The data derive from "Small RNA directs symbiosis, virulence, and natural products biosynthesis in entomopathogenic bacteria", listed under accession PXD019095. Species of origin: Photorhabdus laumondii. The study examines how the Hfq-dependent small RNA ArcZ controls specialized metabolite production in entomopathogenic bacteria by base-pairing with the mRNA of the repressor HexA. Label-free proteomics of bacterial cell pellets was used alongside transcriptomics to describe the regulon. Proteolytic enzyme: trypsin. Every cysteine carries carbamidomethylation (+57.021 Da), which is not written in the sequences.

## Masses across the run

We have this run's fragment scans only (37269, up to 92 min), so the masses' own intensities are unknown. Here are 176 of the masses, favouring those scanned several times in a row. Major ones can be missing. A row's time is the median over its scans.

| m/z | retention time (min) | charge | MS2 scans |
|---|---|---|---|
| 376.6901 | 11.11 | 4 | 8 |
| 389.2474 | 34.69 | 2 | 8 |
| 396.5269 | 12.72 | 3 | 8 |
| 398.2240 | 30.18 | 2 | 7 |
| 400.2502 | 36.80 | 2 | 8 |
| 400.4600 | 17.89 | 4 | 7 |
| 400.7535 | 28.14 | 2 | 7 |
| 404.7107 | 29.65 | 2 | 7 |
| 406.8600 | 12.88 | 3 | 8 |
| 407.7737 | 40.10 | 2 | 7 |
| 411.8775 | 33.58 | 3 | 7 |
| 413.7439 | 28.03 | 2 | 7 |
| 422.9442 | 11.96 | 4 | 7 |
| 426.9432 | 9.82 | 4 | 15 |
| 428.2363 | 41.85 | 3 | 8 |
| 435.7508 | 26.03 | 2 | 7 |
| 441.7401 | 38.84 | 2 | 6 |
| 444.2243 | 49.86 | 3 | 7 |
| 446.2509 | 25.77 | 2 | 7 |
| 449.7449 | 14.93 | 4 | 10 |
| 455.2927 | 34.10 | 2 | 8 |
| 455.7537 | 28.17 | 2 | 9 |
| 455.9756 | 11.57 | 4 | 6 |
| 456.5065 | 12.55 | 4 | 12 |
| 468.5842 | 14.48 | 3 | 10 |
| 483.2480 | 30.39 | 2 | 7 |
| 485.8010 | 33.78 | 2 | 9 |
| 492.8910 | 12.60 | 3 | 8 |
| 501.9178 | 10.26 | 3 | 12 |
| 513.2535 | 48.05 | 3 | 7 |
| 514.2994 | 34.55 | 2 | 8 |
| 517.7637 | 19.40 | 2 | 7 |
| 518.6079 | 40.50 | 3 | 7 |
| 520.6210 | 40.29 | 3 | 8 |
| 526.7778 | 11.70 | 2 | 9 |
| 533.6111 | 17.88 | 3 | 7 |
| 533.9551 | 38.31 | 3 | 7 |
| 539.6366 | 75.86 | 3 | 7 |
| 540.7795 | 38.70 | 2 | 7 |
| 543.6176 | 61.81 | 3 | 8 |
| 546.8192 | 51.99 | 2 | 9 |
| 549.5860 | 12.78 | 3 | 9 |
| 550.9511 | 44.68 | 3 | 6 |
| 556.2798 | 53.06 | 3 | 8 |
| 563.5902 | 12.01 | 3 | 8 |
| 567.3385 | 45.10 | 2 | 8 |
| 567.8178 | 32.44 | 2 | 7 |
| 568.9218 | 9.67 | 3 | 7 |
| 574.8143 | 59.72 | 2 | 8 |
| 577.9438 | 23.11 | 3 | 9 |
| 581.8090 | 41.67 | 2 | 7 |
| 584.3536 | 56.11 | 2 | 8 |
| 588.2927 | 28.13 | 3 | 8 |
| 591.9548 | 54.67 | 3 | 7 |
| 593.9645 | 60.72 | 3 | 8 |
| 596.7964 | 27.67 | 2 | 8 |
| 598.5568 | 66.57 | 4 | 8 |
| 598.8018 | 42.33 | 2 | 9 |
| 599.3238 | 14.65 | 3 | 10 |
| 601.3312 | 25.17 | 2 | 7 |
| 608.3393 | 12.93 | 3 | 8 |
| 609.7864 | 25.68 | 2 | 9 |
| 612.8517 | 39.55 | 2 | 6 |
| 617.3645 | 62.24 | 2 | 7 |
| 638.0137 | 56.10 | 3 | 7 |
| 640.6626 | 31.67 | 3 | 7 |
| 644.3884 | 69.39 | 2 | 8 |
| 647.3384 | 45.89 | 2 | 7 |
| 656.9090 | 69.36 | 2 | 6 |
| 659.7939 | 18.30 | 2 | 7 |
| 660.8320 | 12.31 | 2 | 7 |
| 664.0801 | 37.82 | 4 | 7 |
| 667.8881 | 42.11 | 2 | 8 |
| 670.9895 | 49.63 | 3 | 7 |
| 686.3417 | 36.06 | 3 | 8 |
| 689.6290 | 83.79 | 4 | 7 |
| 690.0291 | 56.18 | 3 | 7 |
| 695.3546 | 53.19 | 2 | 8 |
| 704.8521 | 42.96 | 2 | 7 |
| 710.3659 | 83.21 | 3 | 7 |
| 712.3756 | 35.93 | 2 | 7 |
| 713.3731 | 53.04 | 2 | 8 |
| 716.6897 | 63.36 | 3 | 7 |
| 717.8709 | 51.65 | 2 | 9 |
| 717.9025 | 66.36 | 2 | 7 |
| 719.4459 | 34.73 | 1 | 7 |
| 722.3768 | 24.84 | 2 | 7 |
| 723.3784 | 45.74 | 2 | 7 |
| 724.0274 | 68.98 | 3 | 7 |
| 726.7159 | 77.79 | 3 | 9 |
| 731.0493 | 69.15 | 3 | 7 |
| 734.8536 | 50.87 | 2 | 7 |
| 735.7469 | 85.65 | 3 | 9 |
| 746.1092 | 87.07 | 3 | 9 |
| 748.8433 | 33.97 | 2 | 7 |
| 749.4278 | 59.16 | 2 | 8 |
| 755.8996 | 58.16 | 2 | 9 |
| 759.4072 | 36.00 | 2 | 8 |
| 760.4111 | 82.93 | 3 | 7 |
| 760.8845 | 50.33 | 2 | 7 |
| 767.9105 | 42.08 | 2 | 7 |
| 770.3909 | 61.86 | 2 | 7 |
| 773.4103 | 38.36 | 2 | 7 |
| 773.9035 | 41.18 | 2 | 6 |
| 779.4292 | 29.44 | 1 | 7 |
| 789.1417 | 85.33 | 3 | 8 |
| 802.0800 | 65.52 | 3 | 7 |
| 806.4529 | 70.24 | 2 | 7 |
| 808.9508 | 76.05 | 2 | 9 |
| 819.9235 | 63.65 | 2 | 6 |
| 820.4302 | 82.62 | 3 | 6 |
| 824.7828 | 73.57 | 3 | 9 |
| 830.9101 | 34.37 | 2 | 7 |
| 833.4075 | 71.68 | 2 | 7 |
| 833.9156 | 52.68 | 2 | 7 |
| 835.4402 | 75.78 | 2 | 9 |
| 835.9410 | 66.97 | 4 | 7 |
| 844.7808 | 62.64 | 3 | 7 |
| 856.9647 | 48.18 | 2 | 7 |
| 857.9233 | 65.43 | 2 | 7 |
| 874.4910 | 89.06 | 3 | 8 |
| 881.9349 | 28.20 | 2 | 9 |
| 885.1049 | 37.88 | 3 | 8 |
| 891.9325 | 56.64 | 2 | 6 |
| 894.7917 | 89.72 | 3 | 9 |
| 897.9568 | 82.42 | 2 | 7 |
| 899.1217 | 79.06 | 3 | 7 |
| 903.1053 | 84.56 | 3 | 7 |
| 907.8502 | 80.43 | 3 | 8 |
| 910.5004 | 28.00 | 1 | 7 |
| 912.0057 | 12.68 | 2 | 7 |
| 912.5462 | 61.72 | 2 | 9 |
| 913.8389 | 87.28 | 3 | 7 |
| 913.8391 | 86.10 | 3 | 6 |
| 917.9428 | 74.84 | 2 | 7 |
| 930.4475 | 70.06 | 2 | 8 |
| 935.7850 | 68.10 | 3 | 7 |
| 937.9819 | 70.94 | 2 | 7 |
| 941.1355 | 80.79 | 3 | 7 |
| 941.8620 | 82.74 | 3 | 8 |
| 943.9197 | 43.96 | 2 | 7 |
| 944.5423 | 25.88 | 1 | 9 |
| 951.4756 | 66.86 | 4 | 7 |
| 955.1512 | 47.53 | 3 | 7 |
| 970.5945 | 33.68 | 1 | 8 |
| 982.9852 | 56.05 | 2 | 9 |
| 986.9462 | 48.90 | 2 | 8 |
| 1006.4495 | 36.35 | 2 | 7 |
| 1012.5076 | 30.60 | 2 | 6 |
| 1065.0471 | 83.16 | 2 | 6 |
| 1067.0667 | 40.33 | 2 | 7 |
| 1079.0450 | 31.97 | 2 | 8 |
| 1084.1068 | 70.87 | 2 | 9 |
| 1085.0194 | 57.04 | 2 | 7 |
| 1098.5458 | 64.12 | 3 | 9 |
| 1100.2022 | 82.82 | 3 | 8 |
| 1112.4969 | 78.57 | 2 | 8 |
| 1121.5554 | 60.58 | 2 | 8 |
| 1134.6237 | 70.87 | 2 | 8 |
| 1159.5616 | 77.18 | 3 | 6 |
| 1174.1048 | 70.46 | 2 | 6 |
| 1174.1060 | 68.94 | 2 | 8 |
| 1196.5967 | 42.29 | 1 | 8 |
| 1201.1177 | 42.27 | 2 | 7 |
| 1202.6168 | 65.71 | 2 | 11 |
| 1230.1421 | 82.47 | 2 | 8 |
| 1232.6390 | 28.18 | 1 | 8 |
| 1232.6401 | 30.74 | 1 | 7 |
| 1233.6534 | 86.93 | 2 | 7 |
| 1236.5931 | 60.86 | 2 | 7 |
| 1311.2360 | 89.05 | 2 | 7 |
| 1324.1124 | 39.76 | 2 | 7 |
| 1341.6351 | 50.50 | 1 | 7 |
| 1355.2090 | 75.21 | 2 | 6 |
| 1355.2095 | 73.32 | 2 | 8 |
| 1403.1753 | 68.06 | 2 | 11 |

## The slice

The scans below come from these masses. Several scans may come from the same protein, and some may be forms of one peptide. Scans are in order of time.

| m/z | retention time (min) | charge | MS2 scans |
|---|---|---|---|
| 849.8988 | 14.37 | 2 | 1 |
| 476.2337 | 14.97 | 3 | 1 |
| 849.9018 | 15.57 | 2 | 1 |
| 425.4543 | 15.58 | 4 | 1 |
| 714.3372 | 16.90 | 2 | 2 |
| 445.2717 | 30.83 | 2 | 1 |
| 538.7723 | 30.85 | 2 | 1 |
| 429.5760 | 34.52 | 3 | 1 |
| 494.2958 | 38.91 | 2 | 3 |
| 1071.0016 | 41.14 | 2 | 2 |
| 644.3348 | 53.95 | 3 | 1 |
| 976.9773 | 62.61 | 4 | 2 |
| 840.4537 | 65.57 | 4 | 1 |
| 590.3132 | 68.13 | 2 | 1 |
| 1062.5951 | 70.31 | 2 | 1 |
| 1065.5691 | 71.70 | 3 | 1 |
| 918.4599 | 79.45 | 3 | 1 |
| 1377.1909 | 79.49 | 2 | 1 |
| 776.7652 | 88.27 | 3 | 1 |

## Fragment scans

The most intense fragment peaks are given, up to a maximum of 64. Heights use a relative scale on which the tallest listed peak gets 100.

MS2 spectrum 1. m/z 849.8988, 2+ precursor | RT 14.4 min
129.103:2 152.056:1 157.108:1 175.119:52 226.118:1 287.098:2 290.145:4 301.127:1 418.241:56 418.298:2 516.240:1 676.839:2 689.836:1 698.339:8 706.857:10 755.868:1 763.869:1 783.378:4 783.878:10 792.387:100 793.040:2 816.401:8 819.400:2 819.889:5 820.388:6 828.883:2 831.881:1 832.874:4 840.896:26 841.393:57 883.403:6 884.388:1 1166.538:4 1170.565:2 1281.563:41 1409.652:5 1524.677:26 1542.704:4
Shortlist:
1) N[Deamidated]GNPQGASRPWDKDR 99%
Source protein: 3-oxoacyl-[acyl-carrier-protein] synthase 2 (fabF, A0A6L9JLJ1)
Fragment annotation:
157.108	y1-H2O
175.119	y1
226.118	PQ internal
287.098	b3
290.145	y2
418.241	y3
516.240	y4-NH3
698.339	y12-NH3²⁺
706.857	y12²⁺
783.378	y14-H2O²⁺
783.878	y14-NH3²⁺
792.387	y14²⁺
816.401	y6
840.896	prec-H2O²⁺
841.393	prec-NH3²⁺
883.403	b9
1166.538	b11
1170.565	y10-NH3
1281.563	b12
1409.652	b13
1524.677	b14

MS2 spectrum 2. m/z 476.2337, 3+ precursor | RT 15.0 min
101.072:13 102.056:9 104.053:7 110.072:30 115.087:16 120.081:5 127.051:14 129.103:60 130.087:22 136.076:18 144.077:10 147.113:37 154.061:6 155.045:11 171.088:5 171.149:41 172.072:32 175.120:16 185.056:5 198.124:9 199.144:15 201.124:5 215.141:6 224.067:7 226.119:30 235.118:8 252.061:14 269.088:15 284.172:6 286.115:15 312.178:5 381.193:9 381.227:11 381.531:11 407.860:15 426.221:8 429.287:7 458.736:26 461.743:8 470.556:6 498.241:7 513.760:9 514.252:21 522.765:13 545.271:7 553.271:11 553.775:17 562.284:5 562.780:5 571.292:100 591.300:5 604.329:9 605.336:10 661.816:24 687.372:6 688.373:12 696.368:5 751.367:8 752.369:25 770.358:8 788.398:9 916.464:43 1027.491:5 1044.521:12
Shortlist:
1) NGNPQGASRPWDK 99%
Source protein: 3-oxoacyl-[acyl-carrier-protein] synthase 2 (fabF, A0A6L9JLJ1)
Fragment annotation:
101.072	imm. Q
129.103	y1-H2O
130.087	y1-NH3
144.077	a2
147.113	y1
154.061	b2-H2O
155.045	b2-NH3
172.072	b2
198.124	PQ-CO internal
226.119	PQ internal
269.088	b3-NH3
286.115	b3
381.193	y10³⁺
381.531	y10³⁺ iso1
458.736	y8²⁺
470.556	prec-NH3³⁺
513.760	y9-H2O²⁺
514.252	y9-NH3²⁺
522.765	y9²⁺
545.271	y4
562.284	y10-H2O²⁺
562.780	y10-NH3²⁺
571.292	y10²⁺
788.398	y6
916.464	y8
1027.491	y9-NH3
1044.521	y9

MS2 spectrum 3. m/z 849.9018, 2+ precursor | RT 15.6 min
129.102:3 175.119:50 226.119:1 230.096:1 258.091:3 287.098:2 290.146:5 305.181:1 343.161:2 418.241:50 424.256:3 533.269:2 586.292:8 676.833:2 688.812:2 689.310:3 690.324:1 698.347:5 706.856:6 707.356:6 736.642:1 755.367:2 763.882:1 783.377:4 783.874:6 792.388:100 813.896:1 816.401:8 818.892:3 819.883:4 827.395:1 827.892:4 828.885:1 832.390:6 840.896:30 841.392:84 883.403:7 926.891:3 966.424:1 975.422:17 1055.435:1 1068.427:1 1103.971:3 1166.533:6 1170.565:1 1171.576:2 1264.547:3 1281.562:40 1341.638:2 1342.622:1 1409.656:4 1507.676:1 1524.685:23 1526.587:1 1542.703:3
The same precursor as scan 1. Shared peaks include scan 1's b13, b14, y1, y2, y3, y6, y12²⁺ and y14²⁺.
Shortlist:
1) N[Deamidated]GNPQGASRPWDKDR 99%
Source protein: 3-oxoacyl-[acyl-carrier-protein] synthase 2 (fabF, A0A6L9JLJ1)
Fragment annotation:
175.119	y1
226.119	PQ internal
287.098	b3
290.146	y2
418.241	y3
533.269	y4
698.347	y12-NH3²⁺
706.856	y12²⁺
707.356	y12²⁺ iso1
755.367	y13-NH3²⁺
763.882	y13²⁺
783.377	y14-H2O²⁺
783.874	y14-NH3²⁺
792.388	y14²⁺
816.401	y6
840.896	prec-H2O²⁺
841.392	prec-NH3²⁺
883.403	b9
1166.533	b11
1170.565	y10-NH3
1264.547	b12-NH3
1281.562	b12
1409.656	b13
1524.685	b14

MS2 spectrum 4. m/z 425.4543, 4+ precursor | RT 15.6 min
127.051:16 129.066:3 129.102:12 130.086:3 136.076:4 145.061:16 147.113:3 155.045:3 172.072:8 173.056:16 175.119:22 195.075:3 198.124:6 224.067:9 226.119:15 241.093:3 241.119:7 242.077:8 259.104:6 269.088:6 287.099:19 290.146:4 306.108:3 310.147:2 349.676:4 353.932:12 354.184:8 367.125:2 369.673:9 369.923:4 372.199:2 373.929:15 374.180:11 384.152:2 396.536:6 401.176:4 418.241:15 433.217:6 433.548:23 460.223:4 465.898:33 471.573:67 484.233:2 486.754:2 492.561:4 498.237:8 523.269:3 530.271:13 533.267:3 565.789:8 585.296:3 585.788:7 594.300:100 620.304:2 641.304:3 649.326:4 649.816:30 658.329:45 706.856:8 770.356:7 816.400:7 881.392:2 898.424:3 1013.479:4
The same neutral mass as scan 3, at another charge and at about the same time. The peaks in common include that scan's b3, y1, y2, y3, y4, y6 and y12²⁺.
Shortlist:
1) N[Deamidated]GNPQGASRPWDKDR 80%
2) NGN[Deamidated]PQGASRPWDKDR 10%
Same sequence; the site is what is uncertain.
Source protein: 3-oxoacyl-[acyl-carrier-protein] synthase 2 (fabF, A0A6L9JLJ1)
Fragment annotation for the leading candidate:
129.066	GA internal
145.061	a2
155.045	b2-H2O
172.072	GN internal
173.056	b2
175.119	y1
198.124	PQ-CO internal
226.119	PQ internal
259.104	a3
269.088	b3-H2O
287.099	b3
290.146	y2
353.932	y12⁴⁺
354.184	y12⁴⁺ iso1
367.125	b4-NH3
372.199	GASR internal
384.152	b4
396.536	y10³⁺
418.241	y3
471.573	y12³⁺
486.754	y7²⁺
530.271	y8²⁺
533.267	y4
565.789	y9²⁺
585.296	y10-H2O²⁺
585.788	y10-NH3²⁺
594.300	y10²⁺
649.326	y11-H2O²⁺
649.816	y11-NH3²⁺
658.329	y11²⁺
706.856	y12²⁺
816.400	y6

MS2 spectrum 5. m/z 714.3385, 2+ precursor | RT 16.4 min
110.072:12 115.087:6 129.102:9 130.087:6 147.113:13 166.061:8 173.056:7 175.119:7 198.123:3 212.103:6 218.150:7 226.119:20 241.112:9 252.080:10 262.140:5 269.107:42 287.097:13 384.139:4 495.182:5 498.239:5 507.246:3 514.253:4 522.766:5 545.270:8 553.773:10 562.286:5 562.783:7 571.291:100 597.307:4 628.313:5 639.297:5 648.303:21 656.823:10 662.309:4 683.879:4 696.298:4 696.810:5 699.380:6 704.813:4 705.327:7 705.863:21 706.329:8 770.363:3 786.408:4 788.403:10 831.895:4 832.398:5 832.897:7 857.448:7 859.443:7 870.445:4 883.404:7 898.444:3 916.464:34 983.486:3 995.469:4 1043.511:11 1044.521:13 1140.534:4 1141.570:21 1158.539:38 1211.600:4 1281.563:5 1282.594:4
Against scan 2, the neutral mass is about 0.98 Da heavier. Shared peaks include that scan's y1, y4, y6, y8, y9, y9²⁺ and y10²⁺. Shifted by that mass: that scan's b2 to 173.056, b3 to 287.097.
Shortlist:
1) N[Deamidated]GNPQGASRPWDK 99%
Source protein: 3-oxoacyl-[acyl-carrier-protein] synthase 2 (fabF, A0A6L9JLJ1)
Fragment annotation:
129.102	y1-H2O
130.087	y1-NH3
147.113	y1
173.056	b2
198.123	PQ-CO internal
212.103	NP internal
226.119	PQ internal
262.140	y2
287.097	b3
495.182	b5-NH3
514.253	y9-NH3²⁺
522.766	y9²⁺
545.270	y4
562.286	y10-H2O²⁺
562.783	y10-NH3²⁺
571.291	y10²⁺
597.307	PQGASR internal
628.313	y11²⁺
656.823	y12²⁺
705.327	prec-H2O²⁺
788.403	y6
859.443	y7
883.404	b9
916.464	y8
1044.521	y9
1141.570	y10
1281.563	b12

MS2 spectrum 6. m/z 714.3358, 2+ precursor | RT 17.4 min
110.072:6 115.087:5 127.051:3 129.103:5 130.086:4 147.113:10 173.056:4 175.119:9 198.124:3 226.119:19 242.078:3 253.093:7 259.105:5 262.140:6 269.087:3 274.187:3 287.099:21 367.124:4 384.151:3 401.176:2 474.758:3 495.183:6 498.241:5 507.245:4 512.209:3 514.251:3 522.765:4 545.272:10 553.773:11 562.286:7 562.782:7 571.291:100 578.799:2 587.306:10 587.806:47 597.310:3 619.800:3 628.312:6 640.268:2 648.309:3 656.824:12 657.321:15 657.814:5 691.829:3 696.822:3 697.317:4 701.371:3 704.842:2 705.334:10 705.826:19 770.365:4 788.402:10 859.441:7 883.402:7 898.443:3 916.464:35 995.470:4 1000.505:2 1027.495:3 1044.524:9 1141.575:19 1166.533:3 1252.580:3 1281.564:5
The same precursor as scan 5. The peaks in common include that scan's y7, y8, y9, y9²⁺, y10, y10²⁺, y11²⁺ and y12²⁺.
Shortlist:
1) N[Deamidated]GNPQGASRPWDK 99%
Source protein: 3-oxoacyl-[acyl-carrier-protein] synthase 2 (fabF, A0A6L9JLJ1)
Fragment annotation:
129.103	y1-H2O
130.086	y1-NH3
147.113	y1
173.056	b2
198.124	PQ-CO internal
226.119	PQ internal
259.105	a3
262.140	y2
269.087	b3-H2O
287.099	b3
367.124	b4-NH3
384.151	b4
495.183	b5-NH3
512.209	b5
514.251	y9-NH3²⁺
522.765	y9²⁺
545.272	y4
562.286	y10-H2O²⁺
562.782	y10-NH3²⁺
571.291	y10²⁺
597.310	PQGASR internal
619.800	y11-NH3²⁺
628.312	y11²⁺
640.268	b7
648.309	y12-NH3²⁺
656.824	y12²⁺
657.321	y12²⁺ iso1
657.814	y12²⁺ iso2
701.371	y5
705.334	prec-H2O²⁺
705.826	prec-NH3²⁺
788.402	y6
859.441	y7
883.402	b9
916.464	y8
1027.495	y9-NH3
1044.524	y9
1141.575	y10
1166.533	b11
1281.564	b12

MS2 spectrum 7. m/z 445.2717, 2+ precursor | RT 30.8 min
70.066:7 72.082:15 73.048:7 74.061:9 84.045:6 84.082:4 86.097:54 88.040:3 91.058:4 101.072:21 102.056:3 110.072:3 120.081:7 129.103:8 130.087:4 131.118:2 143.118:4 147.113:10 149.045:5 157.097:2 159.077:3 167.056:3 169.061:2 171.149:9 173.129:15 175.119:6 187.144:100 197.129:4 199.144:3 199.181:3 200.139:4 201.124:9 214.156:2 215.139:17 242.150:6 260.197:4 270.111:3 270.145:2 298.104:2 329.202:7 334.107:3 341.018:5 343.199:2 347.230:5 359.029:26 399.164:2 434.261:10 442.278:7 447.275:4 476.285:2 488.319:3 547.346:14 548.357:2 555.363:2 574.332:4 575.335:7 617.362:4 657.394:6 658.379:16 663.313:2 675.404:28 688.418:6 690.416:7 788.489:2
Shortlist:
1) TLQLSSLK 99%
Source protein: Molybdate ABC transporter ATP-binding protein ModF (modF, A0A6L9JEW8)
Fragment annotation:
74.061	a1
84.045	imm. Q-NH3
84.082	imm. K-NH3
86.097	imm. L/I
101.072	imm. Q
129.103	y1-H2O
130.087	y1-NH3
147.113	y1
173.129	LS-CO internal
187.144	a2
197.129	b2-H2O
201.124	LS internal
214.156	LQ-CO internal
215.139	b2
242.150	LQ internal
260.197	y2
329.202	y6-H2O²⁺
343.199	b3
347.230	y3
434.261	y4
547.346	y5
548.357	y5 iso1
657.394	y6-H2O
658.379	y6-NH3
675.404	y6
788.489	y7

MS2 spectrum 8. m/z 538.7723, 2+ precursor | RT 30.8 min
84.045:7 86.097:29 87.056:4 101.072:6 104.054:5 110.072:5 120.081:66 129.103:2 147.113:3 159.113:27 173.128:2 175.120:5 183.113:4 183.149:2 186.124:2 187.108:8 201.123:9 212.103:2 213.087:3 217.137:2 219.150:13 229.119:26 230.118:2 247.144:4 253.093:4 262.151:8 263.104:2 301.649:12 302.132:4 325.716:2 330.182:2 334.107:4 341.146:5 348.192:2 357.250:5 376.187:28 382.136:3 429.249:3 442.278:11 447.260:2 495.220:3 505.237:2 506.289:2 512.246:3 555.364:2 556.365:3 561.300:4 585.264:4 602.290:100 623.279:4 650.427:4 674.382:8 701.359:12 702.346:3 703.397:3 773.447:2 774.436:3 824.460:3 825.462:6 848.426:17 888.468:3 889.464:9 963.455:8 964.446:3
Shortlist:
1) LDFVPNESR 99%
Source protein: 3-oxoacyl-[acyl-carrier-protein] synthase 2 (fabF, A0A6L9JLJ1)
Fragment annotation:
84.045	imm. E-H2O
86.097	imm. L/I
87.056	imm. N
120.081	imm. F
175.120	y1
201.123	a2
212.103	PN internal
219.150	FV-CO internal
229.119	b2
230.118	b2 iso1
247.144	FV internal
262.151	y2
263.104	DF internal
301.649	y5²⁺
341.146	PNE internal
348.192	a3
376.187	b3
505.237	y4
585.264	y5-NH3
602.290	y5
701.359	y6
848.426	y7
963.455	y8
964.446	y8 iso1
Probable co-eluting peptide: SVDAM[Oxidation]IPIGR, charge 2, m/z 537.79; its peaks: b2 187.108, b3 302.132, y4 442.278, y5 555.364, y8 888.468

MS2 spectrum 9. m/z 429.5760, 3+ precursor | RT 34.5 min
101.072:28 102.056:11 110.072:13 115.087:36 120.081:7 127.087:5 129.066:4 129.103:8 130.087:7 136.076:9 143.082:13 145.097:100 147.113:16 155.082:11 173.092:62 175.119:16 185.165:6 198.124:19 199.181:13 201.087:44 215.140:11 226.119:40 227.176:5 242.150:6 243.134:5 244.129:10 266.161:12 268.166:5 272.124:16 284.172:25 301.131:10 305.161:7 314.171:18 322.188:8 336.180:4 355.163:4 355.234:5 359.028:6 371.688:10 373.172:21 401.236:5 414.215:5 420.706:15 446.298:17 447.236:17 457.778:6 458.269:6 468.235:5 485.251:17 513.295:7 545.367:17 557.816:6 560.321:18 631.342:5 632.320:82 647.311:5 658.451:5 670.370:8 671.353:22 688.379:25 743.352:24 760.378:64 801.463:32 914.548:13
Shortlist:
1) TAAEIIQLYHK 99%
Source protein: Molybdate ABC transporter ATP-binding protein ModF (modF, A0A6L9JEW8)
Fragment annotation:
101.072	imm. Q
102.056	imm. E
110.072	imm. H
115.087	AA-CO internal
129.103	y1-H2O
130.087	y1-NH3
136.076	imm. Y
143.082	AA internal
145.097	a2
147.113	y1
155.082	b2-H2O
173.092	b2
199.181	II-CO internal
215.140	EI-CO internal
226.119	b3-H2O
227.176	II internal
242.150	IQ internal
243.134	EI internal
244.129	b3
266.161	y2-H2O
272.124	AAE internal
284.172	y2
301.131	YH internal
336.180	y5-NH3²⁺
355.163	b4-H2O
355.234	IIQ internal
373.172	b4
401.236	y6²⁺
414.215	LYH internal
447.236	y3
457.778	y7²⁺
513.295	y8-H2O²⁺
557.816	y9²⁺
560.321	y4
671.353	y5-NH3
688.379	y5
801.463	y6
914.548	y7
Probable co-eluting peptide: EAIVSLVK, charge 2, m/z 429.77; its peaks: b2 201.087, b3 314.171, y4 446.298, y5 545.367, y6 658.451

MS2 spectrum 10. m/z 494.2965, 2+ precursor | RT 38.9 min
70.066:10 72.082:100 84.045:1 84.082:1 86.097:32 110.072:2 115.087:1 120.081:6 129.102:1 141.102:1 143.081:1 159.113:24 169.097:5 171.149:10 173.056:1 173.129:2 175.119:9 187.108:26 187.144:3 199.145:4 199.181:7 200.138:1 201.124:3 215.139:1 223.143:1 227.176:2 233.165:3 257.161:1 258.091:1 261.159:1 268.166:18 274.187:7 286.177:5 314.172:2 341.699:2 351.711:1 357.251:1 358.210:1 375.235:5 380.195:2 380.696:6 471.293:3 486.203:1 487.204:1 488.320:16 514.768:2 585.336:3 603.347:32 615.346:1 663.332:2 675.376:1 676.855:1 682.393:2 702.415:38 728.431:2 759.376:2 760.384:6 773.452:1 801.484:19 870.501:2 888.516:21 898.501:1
Shortlist:
1) DAVSLNKLK 60%
Source protein: Protein-glutamine deamidase Cif (cif, Q7N439), if the peptide is right
Fragment annotation:
72.082	imm. V
84.082	imm. K-NH3
86.097	imm. L/I
129.102	y1-H2O

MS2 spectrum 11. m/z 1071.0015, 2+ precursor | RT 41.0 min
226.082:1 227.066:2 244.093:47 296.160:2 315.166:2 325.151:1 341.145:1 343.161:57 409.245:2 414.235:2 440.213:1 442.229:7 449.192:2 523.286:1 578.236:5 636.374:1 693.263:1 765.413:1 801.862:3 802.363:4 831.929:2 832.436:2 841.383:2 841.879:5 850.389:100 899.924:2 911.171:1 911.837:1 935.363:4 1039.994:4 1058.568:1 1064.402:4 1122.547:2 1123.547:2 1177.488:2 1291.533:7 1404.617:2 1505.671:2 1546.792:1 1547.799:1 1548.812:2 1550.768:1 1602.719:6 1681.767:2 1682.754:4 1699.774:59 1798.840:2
Shortlist:
1) DQVVPPTINLENQDENCR 99%
Source protein: 3-oxoacyl-[acyl-carrier-protein] synthase 2 (fabF, A0A6L9JLJ1)
Fragment annotation:
226.082	b2-H2O
227.066	b2-NH3
244.093	b2
296.160	PPT internal
315.166	a3
325.151	b3-H2O
343.161	b3
409.245	PPTI internal
414.235	a4
442.229	b4
449.192	y3
523.286	PPTIN internal
578.236	y4
636.374	PPTINL internal
693.263	y5
801.862	y13²⁺
802.363	y13²⁺ iso1
841.383	y14-H2O²⁺
841.879	y14-NH3²⁺
850.389	y14²⁺
899.924	y15²⁺
935.363	y7
1064.402	y8
1177.488	y9
1291.533	y10
1404.617	y11
1505.671	y12
1602.719	y13
1681.767	y14-H2O
1682.754	y14-NH3
1699.774	y14
1798.840	y15

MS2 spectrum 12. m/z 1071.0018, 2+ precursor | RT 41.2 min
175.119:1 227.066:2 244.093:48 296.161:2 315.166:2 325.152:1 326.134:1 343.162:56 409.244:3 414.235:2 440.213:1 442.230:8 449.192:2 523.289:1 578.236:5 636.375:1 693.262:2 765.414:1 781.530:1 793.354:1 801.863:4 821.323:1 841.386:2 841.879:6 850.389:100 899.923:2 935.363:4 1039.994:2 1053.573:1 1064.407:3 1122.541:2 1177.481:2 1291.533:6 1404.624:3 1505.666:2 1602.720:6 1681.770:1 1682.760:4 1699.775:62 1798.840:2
Same precursor as scan 11 and at about the same time. Recurring here: that scan's y11, y12, y13, y13²⁺, y14, y14²⁺, y15 and y15²⁺.
Shortlist:
1) DQVVPPTINLENQDENCR 99%
Source protein: 3-oxoacyl-[acyl-carrier-protein] synthase 2 (fabF, A0A6L9JLJ1)
Fragment annotation:
175.119	y1
227.066	b2-NH3
244.093	b2
296.161	PPT internal
315.166	a3
325.152	b3-H2O
326.134	b3-NH3
343.162	b3
409.244	PPTI internal
414.235	a4
442.230	b4
449.192	y3
523.289	PPTIN internal
578.236	y4
636.375	PPTINL internal
693.262	y5
793.354	y13-NH3²⁺
801.863	y13²⁺
821.323	y6
841.386	y14-H2O²⁺
841.879	y14-NH3²⁺
850.389	y14²⁺
899.923	y15²⁺
935.363	y7
1064.407	y8
1177.481	y9
1291.533	y10
1404.624	y11
1505.666	y12
1602.720	y13
1681.770	y14-H2O
1699.775	y14
1798.840	y15

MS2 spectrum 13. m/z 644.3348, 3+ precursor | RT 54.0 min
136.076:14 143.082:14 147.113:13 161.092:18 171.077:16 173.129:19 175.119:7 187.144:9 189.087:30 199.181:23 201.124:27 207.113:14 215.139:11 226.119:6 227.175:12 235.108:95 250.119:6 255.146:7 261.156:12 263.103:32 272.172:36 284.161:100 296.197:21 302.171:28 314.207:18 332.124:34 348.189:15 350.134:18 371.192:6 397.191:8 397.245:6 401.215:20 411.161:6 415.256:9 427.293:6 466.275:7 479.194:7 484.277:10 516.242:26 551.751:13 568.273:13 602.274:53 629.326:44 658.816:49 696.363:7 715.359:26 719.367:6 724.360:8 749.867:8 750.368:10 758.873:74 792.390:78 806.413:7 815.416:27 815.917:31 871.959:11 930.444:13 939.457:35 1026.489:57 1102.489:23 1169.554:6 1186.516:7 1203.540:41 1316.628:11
Shortlist:
1) STLLSLITGDHPQGYSNK 99%
Source protein: Molybdate ABC transporter ATP-binding protein ModF (modF, A0A6L9JEW8)
Fragment annotation:
136.076	imm. Y
147.113	y1
161.092	a2
171.077	b2-H2O
173.129	LS-CO internal
187.144	TL-CO internal
189.087	b2
199.181	LL-CO internal
201.124	LS internal
215.139	TL internal
226.119	PQ internal
227.175	LL internal
261.156	y2
284.161	b3-H2O
296.197	LLS-H2O internal
302.171	b3
314.207	LLS internal
348.189	y3
397.245	b4-H2O
411.161	TGDH internal
415.256	b4
427.293	LLSL internal
484.277	b5-H2O
551.751	y10²⁺
568.273	y5
602.274	y11²⁺
658.816	y12²⁺
715.359	y13²⁺
749.867	y14-H2O²⁺
750.368	y14-H2O²⁺ iso1
758.873	y14²⁺
806.413	y15-H2O²⁺
815.416	y15²⁺
815.917	y15²⁺ iso1
871.959	y16²⁺
930.444	y8
1102.489	y10
1186.516	y11-NH3
1203.540	y11
1316.628	y12
Probable co-eluting peptide: DFSFYLDEPR, charge 2, m/z 644.80; its peaks: y1 175.119, b2 263.103, y2 272.172, b3 350.134, y3 401.215, y4 516.242, y5 629.326, y6 792.390, y7 939.457, y8 1026.489

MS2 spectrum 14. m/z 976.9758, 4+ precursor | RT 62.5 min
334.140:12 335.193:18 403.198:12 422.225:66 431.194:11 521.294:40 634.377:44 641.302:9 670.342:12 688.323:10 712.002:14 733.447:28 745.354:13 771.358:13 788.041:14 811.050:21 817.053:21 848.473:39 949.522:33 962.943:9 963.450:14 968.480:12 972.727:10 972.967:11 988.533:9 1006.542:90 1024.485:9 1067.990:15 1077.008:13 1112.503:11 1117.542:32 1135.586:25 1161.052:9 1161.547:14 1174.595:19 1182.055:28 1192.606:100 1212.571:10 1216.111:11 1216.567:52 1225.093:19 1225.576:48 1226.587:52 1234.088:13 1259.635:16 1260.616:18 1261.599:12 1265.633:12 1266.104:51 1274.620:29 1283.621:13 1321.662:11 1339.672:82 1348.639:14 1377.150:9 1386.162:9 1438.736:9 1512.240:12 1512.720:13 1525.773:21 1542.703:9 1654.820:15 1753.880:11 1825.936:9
Shortlist:
1) QVGYINAHGTSTSAGDLAEAHAVESVFGEGTDVLVSSTK 90%
Source protein: 3-oxoacyl-[acyl-carrier-protein] synthase 2 (fabF, A0A6L9JLJ1)
Fragment annotation:
334.140	FGE internal
335.193	y3
422.225	y4
431.194	b4-NH3
521.294	y5
634.377	y6
670.342	y13²⁺
733.447	y7
771.358	b16-H2O²⁺
848.473	y8
949.522	y9
963.450	b20-H2O²⁺
972.727	prec-NH3⁴⁺
972.967	prec-NH3⁴⁺ iso1
988.533	y10-H2O
1006.542	y10
1024.485	b10-NH3
1067.990	b22-NH3²⁺
1135.586	y11
1174.595	y12-H2O
1182.055	b24-NH3²⁺
1192.606	y12
1212.571	b12-NH3
1225.576	b25-NH3²⁺
1226.587	y37³⁺
1234.088	b25²⁺
1283.621	b26²⁺
1321.662	y13-H2O
1339.672	y13
1348.639	b27-NH3²⁺
1377.150	b28-NH3²⁺
1438.736	y14
1525.773	y15
1654.820	y16
1753.880	y17

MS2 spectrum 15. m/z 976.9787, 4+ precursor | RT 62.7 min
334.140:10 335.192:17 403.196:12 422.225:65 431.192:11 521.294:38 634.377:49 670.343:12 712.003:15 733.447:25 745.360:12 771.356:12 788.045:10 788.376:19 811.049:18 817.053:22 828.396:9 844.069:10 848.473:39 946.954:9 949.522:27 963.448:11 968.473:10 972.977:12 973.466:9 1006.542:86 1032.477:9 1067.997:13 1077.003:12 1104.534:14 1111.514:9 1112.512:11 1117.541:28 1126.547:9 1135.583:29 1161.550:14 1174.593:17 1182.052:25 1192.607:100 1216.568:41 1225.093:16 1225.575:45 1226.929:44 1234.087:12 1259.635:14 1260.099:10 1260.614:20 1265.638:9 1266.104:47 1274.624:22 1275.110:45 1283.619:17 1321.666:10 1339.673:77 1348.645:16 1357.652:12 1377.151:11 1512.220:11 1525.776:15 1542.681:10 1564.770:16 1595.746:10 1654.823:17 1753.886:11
Same precursor as scan 14 and at about the same time. Shared peaks include that scan's y10, y11, y12, y13, y13²⁺, y15, y16 and y17.
Shortlist:
1) QVGYINAHGTSTSAGDLAEAHAVESVFGEGTDVLVSSTK 90%
Source protein: 3-oxoacyl-[acyl-carrier-protein] synthase 2 (fabF, A0A6L9JLJ1)
Fragment annotation:
334.140	FGE internal
335.192	y3
422.225	y4
431.192	b4-NH3
521.294	y5
634.377	y6
670.343	y13²⁺
733.447	y7
771.356	b16-H2O²⁺
848.473	y8
949.522	y9
963.448	b20-H2O²⁺
972.977	y19-NH3²⁺
973.466	y19-NH3²⁺ iso1
1006.542	y10
1032.477	b21-NH3²⁺
1067.997	b22-NH3²⁺
1111.514	b11-NH3
1112.512	b11-NH3 iso1
1135.583	y11
1174.593	y12-H2O
1182.052	b24-NH3²⁺
1192.607	y12
1225.575	b25-NH3²⁺
1234.087	b25²⁺
1275.110	b26-NH3²⁺
1283.619	b26²⁺
1321.666	y13-H2O
1339.673	y13
1348.645	b27-NH3²⁺
1377.151	b28-NH3²⁺
1525.776	y15
1542.681	b16-NH3
1654.823	y16
1753.886	y17

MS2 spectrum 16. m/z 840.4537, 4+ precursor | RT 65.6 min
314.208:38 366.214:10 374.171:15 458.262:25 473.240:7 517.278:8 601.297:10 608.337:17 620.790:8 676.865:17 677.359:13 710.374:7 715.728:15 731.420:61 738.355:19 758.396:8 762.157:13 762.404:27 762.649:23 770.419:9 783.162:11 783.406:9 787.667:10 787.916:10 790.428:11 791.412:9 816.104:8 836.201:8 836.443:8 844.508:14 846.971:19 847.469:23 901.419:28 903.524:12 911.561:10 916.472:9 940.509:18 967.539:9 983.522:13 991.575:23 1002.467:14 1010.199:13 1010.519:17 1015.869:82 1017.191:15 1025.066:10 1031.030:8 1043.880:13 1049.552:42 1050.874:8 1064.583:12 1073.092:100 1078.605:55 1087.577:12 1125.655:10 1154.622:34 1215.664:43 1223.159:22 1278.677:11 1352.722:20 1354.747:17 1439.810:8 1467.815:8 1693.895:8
Shortlist: unassigned

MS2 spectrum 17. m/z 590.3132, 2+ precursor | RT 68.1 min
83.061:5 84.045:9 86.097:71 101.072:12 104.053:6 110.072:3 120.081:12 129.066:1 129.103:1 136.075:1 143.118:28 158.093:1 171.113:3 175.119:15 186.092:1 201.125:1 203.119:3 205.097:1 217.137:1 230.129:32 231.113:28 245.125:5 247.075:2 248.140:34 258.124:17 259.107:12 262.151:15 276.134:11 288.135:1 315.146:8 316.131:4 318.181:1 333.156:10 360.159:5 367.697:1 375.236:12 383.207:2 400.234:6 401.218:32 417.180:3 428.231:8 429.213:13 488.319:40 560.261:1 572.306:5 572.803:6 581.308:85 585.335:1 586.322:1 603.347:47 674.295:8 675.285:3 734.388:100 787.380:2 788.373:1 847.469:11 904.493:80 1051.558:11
Shortlist:
1) QFGIMDLLSR 99%
Source protein: Molybdate ABC transporter ATP-binding protein ModF (modF, A0A6L9JEW8)
Fragment annotation:
84.045	imm. Q-NH3
86.097	imm. L/I
101.072	a1
104.053	imm. M
120.081	imm. F
143.118	GI-CO internal
158.093	y1-NH3
171.113	GI internal
175.119	y1
201.125	LS internal
205.097	FG internal
245.125	y2-NH3
247.075	MD internal
248.140	a2
258.124	b2-H2O
259.107	b2-NH3
262.151	y2
276.134	b2
315.146	b3-H2O
316.131	b3-NH3
318.181	FGI internal
333.156	b3
360.159	IMD internal
367.697	y6²⁺
375.236	y3
417.180	GIMD internal
428.231	b4-H2O
429.213	b4-NH3
488.319	y4
581.308	prec-H2O²⁺
585.335	y5-H2O
586.322	y5-NH3
603.347	y5
674.295	b6-H2O
675.285	b6-NH3
734.388	y6
787.380	b7-H2O
788.373	b7-H2O iso1
847.469	y7
904.493	y8
1051.558	y9

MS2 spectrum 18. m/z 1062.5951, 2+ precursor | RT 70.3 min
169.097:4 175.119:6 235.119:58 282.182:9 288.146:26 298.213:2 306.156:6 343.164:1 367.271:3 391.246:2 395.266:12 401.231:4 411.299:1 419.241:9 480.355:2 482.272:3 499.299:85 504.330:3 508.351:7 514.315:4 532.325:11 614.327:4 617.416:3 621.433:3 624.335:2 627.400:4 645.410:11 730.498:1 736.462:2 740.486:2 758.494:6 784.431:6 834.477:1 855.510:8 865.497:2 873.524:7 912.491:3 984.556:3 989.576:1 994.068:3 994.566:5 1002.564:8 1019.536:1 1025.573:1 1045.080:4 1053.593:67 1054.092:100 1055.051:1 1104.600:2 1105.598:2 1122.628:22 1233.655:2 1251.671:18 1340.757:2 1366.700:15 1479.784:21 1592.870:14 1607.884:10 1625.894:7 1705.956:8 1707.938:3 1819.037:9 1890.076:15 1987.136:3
Shortlist:
1) HPALLILDEPLQGLDPLNR 99%
Source protein: Molybdate ABC transporter ATP-binding protein ModF (modF, A0A6L9JEW8)
Fragment annotation:
169.097	PA internal
175.119	y1
235.119	b2
282.182	PAL internal
288.146	b3-H2O
298.213	ALL internal
306.156	b3
391.246	a4
395.266	PALL internal
401.231	b4-H2O
411.299	ALLI internal
419.241	b4
482.272	y4-NH3
499.299	y4
504.330	a5
508.351	PALLI internal
514.315	b5-H2O
532.325	b5
614.327	y5
617.416	a6
621.433	PALLIL internal
624.335	PLQGLD internal
627.400	b6-H2O
645.410	b6
730.498	a7
740.486	b7-H2O
758.494	b7
784.431	y7
855.510	b8-H2O
873.524	b8
912.491	y8
984.556	b9-H2O
994.068	y18²⁺
994.566	y18²⁺ iso1
1002.564	b9
1025.573	y9
1053.593	prec-H2O²⁺
1054.092	prec-NH3²⁺
1105.598	y10-NH3
1122.628	y10
1233.655	y11-H2O
1251.671	y11
1340.757	b12
1366.700	y12
1479.784	y13
1592.870	y14
1607.884	b15-H2O
1625.894	b15
1705.956	y15
1819.037	y16
1890.076	y17
1987.136	y18

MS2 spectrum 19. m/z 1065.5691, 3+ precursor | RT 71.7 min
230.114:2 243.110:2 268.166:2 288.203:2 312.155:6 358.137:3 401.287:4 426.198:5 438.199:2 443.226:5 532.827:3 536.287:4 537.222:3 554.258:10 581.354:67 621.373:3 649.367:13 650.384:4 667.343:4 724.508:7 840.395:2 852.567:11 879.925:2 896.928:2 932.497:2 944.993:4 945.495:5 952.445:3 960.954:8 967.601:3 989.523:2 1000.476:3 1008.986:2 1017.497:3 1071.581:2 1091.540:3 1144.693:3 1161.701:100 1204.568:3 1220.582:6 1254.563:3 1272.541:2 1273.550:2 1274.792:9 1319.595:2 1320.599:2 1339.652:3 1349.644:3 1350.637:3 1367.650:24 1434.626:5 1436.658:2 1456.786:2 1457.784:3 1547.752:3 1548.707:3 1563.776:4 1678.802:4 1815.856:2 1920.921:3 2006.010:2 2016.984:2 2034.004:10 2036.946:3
Shortlist:
1) LN[Deamidated]GIHLPETDEFPVDNQLPPDQPLIILR 95%
Source protein: Molybdate ABC transporter ATP-binding protein ModF (modF, A0A6L9JEW8)
Fragment annotation:
243.110	NQ internal
288.203	y2
312.155	PVD internal
358.137	DNQ internal
401.287	y3
426.198	PVDN internal
438.199	PPDQ internal
532.827	y9²⁺
536.287	b5
554.258	PVDNQ internal
581.354	y10²⁺
621.373	a6
649.367	b6
667.343	PVDNQL internal
724.508	y6
852.567	y7
896.928	b16²⁺
952.445	b17-NH3²⁺
960.954	b17²⁺
967.601	y8
989.523	y26³⁺
1008.986	b18-NH3²⁺
1017.497	b18²⁺
1091.540	b10
1161.701	y10
1220.582	b11
1274.792	y11
1339.652	a12
1349.644	b12-H2O
1350.637	b12-NH3
1367.650	b12
1563.776	b14
1678.802	b15

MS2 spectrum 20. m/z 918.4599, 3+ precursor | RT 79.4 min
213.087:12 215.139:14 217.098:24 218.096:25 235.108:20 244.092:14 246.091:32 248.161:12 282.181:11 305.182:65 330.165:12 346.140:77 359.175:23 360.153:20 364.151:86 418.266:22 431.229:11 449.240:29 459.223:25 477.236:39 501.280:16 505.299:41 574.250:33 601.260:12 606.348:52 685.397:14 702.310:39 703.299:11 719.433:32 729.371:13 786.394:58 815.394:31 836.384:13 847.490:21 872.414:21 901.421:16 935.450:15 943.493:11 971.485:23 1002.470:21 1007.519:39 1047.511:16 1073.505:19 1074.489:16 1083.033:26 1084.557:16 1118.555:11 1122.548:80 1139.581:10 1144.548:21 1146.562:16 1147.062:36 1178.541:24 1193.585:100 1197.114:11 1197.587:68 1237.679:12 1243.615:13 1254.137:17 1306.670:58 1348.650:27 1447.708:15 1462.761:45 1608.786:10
Shortlist:
1) FSEIPDFVDQIGVLADCQLTSIGTK 99%
Source protein: Molybdate ABC transporter ATP-binding protein ModF (modF, A0A6L9JEW8)
Fragment annotation:
213.087	PD internal
215.139	LT internal
217.098	b2-H2O
235.108	b2
244.092	DQ internal
248.161	y2
305.182	y3
330.165	SEI internal
346.140	b3-H2O
360.153	PDF internal
364.151	b3
418.266	y4
449.240	a4
459.223	b4-H2O
477.236	b4
505.299	y5
574.250	PDFVD internal
606.348	y6
702.310	PDFVDQ internal
719.433	y7
836.384	b7
847.490	y8
935.450	b8
1007.519	y9
1122.548	y10
1178.541	b10
1193.585	y11
1306.670	y12
1348.650	b12
1447.708	b13
1462.761	y14

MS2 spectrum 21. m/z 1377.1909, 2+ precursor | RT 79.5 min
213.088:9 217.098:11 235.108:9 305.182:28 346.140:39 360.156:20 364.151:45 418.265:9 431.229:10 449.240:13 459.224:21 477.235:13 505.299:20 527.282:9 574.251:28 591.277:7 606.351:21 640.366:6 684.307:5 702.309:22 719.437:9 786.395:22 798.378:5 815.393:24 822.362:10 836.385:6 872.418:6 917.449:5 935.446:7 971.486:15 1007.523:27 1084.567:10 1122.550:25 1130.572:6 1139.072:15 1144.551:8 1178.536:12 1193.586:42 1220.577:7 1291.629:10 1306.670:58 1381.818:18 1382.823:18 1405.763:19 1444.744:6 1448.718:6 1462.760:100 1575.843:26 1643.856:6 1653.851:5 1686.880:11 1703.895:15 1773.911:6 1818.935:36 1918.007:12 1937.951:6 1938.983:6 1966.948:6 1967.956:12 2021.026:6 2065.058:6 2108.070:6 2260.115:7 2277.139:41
Same neutral mass as scan 20, in a different charge state and at about the same time. Recurring here: that scan's y5, y6, y7, y9, y10, y11, y12 and y14.
Shortlist:
1) FSEIPDFVDQIGVLADCQLTSIGTK 99%
Source protein: Molybdate ABC transporter ATP-binding protein ModF (modF, A0A6L9JEW8)
Fragment annotation:
213.088	PD internal
217.098	b2-H2O
235.108	b2
305.182	y3
346.140	b3-H2O
360.156	PDF internal
364.151	b3
418.265	y4
449.240	a4
459.224	b4-H2O
477.235	b4
505.299	y5
574.251	PDFVD internal
606.351	y6
702.309	PDFVDQ internal
719.437	y7
836.385	b7
917.449	b8-H2O
935.446	b8
1007.523	y9
1122.550	y10
1130.572	y21-NH3²⁺
1139.072	y21²⁺
1178.536	b10
1193.586	y11
1291.629	b11
1306.670	y12
1444.744	y14-H2O
1462.760	y14
1575.843	y15
1686.880	y16-NH3
1703.895	y16
1818.935	y17
1918.007	y18
2065.058	y19
2260.115	y21-NH3
2277.139	y21

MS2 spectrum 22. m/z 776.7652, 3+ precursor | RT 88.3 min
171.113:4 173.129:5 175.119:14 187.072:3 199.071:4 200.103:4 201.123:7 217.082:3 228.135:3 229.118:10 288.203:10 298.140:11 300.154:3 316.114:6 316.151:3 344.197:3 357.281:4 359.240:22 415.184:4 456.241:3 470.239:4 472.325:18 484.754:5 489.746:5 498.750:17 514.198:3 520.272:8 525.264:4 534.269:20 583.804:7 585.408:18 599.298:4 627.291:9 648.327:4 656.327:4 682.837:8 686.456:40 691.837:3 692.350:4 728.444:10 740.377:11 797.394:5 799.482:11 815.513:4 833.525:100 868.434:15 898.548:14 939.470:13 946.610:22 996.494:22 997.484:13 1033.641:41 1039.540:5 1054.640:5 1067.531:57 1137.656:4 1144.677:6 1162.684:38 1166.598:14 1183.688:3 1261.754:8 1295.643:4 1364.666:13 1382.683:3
Shortlist:
1) SMTGHLLGAAGAVESIFTILALR 99%
Source protein: 3-oxoacyl-[acyl-carrier-protein] synthase 2 (fabF, A0A6L9JLJ1)
Fragment annotation:
171.113	LG internal
173.129	SI-CO internal
175.119	y1
199.071	ES-H2O internal
200.103	GAA internal
201.123	SI internal
217.082	ES internal
228.135	GAV internal
229.118	VE internal
288.203	y2
298.140	VES-H2O internal
300.154	AVE internal
316.151	VES internal
359.240	y3
470.239	b10²⁺
472.325	y4
489.746	b11-H2O²⁺
498.750	b11²⁺
525.264	b12-H2O²⁺
534.269	b12²⁺
583.804	b13²⁺
585.408	y5
599.298	a6
627.291	b6
648.327	b14²⁺
682.837	b15-H2O²⁺
686.456	y6
691.837	b15²⁺
692.350	b15²⁺ iso1
740.377	b7
797.394	b8
815.513	y7-H2O
833.525	y7
868.434	b9
939.470	b10
946.610	y8
996.494	b11
997.484	b11 iso1
1033.641	y9
1039.540	a12
1067.531	b12
1144.677	y10-H2O
1162.684	y10
1166.598	b13
1261.754	y11
1295.643	b14
1364.666	b15-H2O
1382.683	b15

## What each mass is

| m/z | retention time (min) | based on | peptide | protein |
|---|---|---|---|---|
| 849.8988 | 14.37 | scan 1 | N[Deamidated]GNPQGASRPWDKDR | fabF |
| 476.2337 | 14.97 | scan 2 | NGNPQGASRPWDK | fabF |
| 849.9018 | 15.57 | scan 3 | N[Deamidated]GNPQGASRPWDKDR | fabF |
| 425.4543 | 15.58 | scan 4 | N[Deamidated]GNPQGASRPWDKDR (site uncertain) | fabF |
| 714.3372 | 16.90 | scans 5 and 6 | N[Deamidated]GNPQGASRPWDK | fabF |
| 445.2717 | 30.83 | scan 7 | TLQLSSLK | modF |
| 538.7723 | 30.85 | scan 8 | LDFVPNESR | fabF |
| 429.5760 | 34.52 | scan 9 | TAAEIIQLYHK | modF |
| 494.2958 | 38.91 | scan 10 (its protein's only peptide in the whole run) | DAVSLNKLK (uncertain) | cif, if the peptide is right (rests on one peptide) |
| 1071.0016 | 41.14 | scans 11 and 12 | DQVVPPTINLENQDENCR | fabF |
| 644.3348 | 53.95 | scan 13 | STLLSLITGDHPQGYSNK | modF |
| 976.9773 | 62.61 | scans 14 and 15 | QVGYINAHGTSTSAGDLAEAHAVESVFGEGTDVLVSSTK | fabF |
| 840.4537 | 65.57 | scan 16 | not assigned | - |
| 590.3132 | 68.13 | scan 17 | QFGIMDLLSR | modF |
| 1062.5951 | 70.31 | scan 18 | HPALLILDEPLQGLDPLNR | modF |
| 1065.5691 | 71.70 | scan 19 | LN[Deamidated]GIHLPETDEFPVDNQLPPDQPLIILR | modF |
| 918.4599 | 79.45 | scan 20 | FSEIPDFVDQIGVLADCQLTSIGTK | modF |
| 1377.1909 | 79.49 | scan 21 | FSEIPDFVDQIGVLADCQLTSIGTK | modF |
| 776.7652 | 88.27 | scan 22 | SMTGHLLGAAGAVESIFTILALR | fabF |

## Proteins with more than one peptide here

- Scans 1, 2, 3, 4, 5, 6, 8, 11, 12, 14, 15 and 22: 6 peptides of 3-oxoacyl-[acyl-carrier-protein] synthase 2 (fabF, A0A6L9JLJ1). These scans cover residues 214-228 and 298-386 of its 416 residues.
- Scans 7, 9, 13, 17, 18, 19, 20 and 21: 7 peptides of Molybdate ABC transporter ATP-binding protein ModF (modF, A0A6L9JEW8). These scans cover residues 18-25, 101-111, 122-131, 195-219, 237-264, 300-317 and 419-437 of its 491 residues.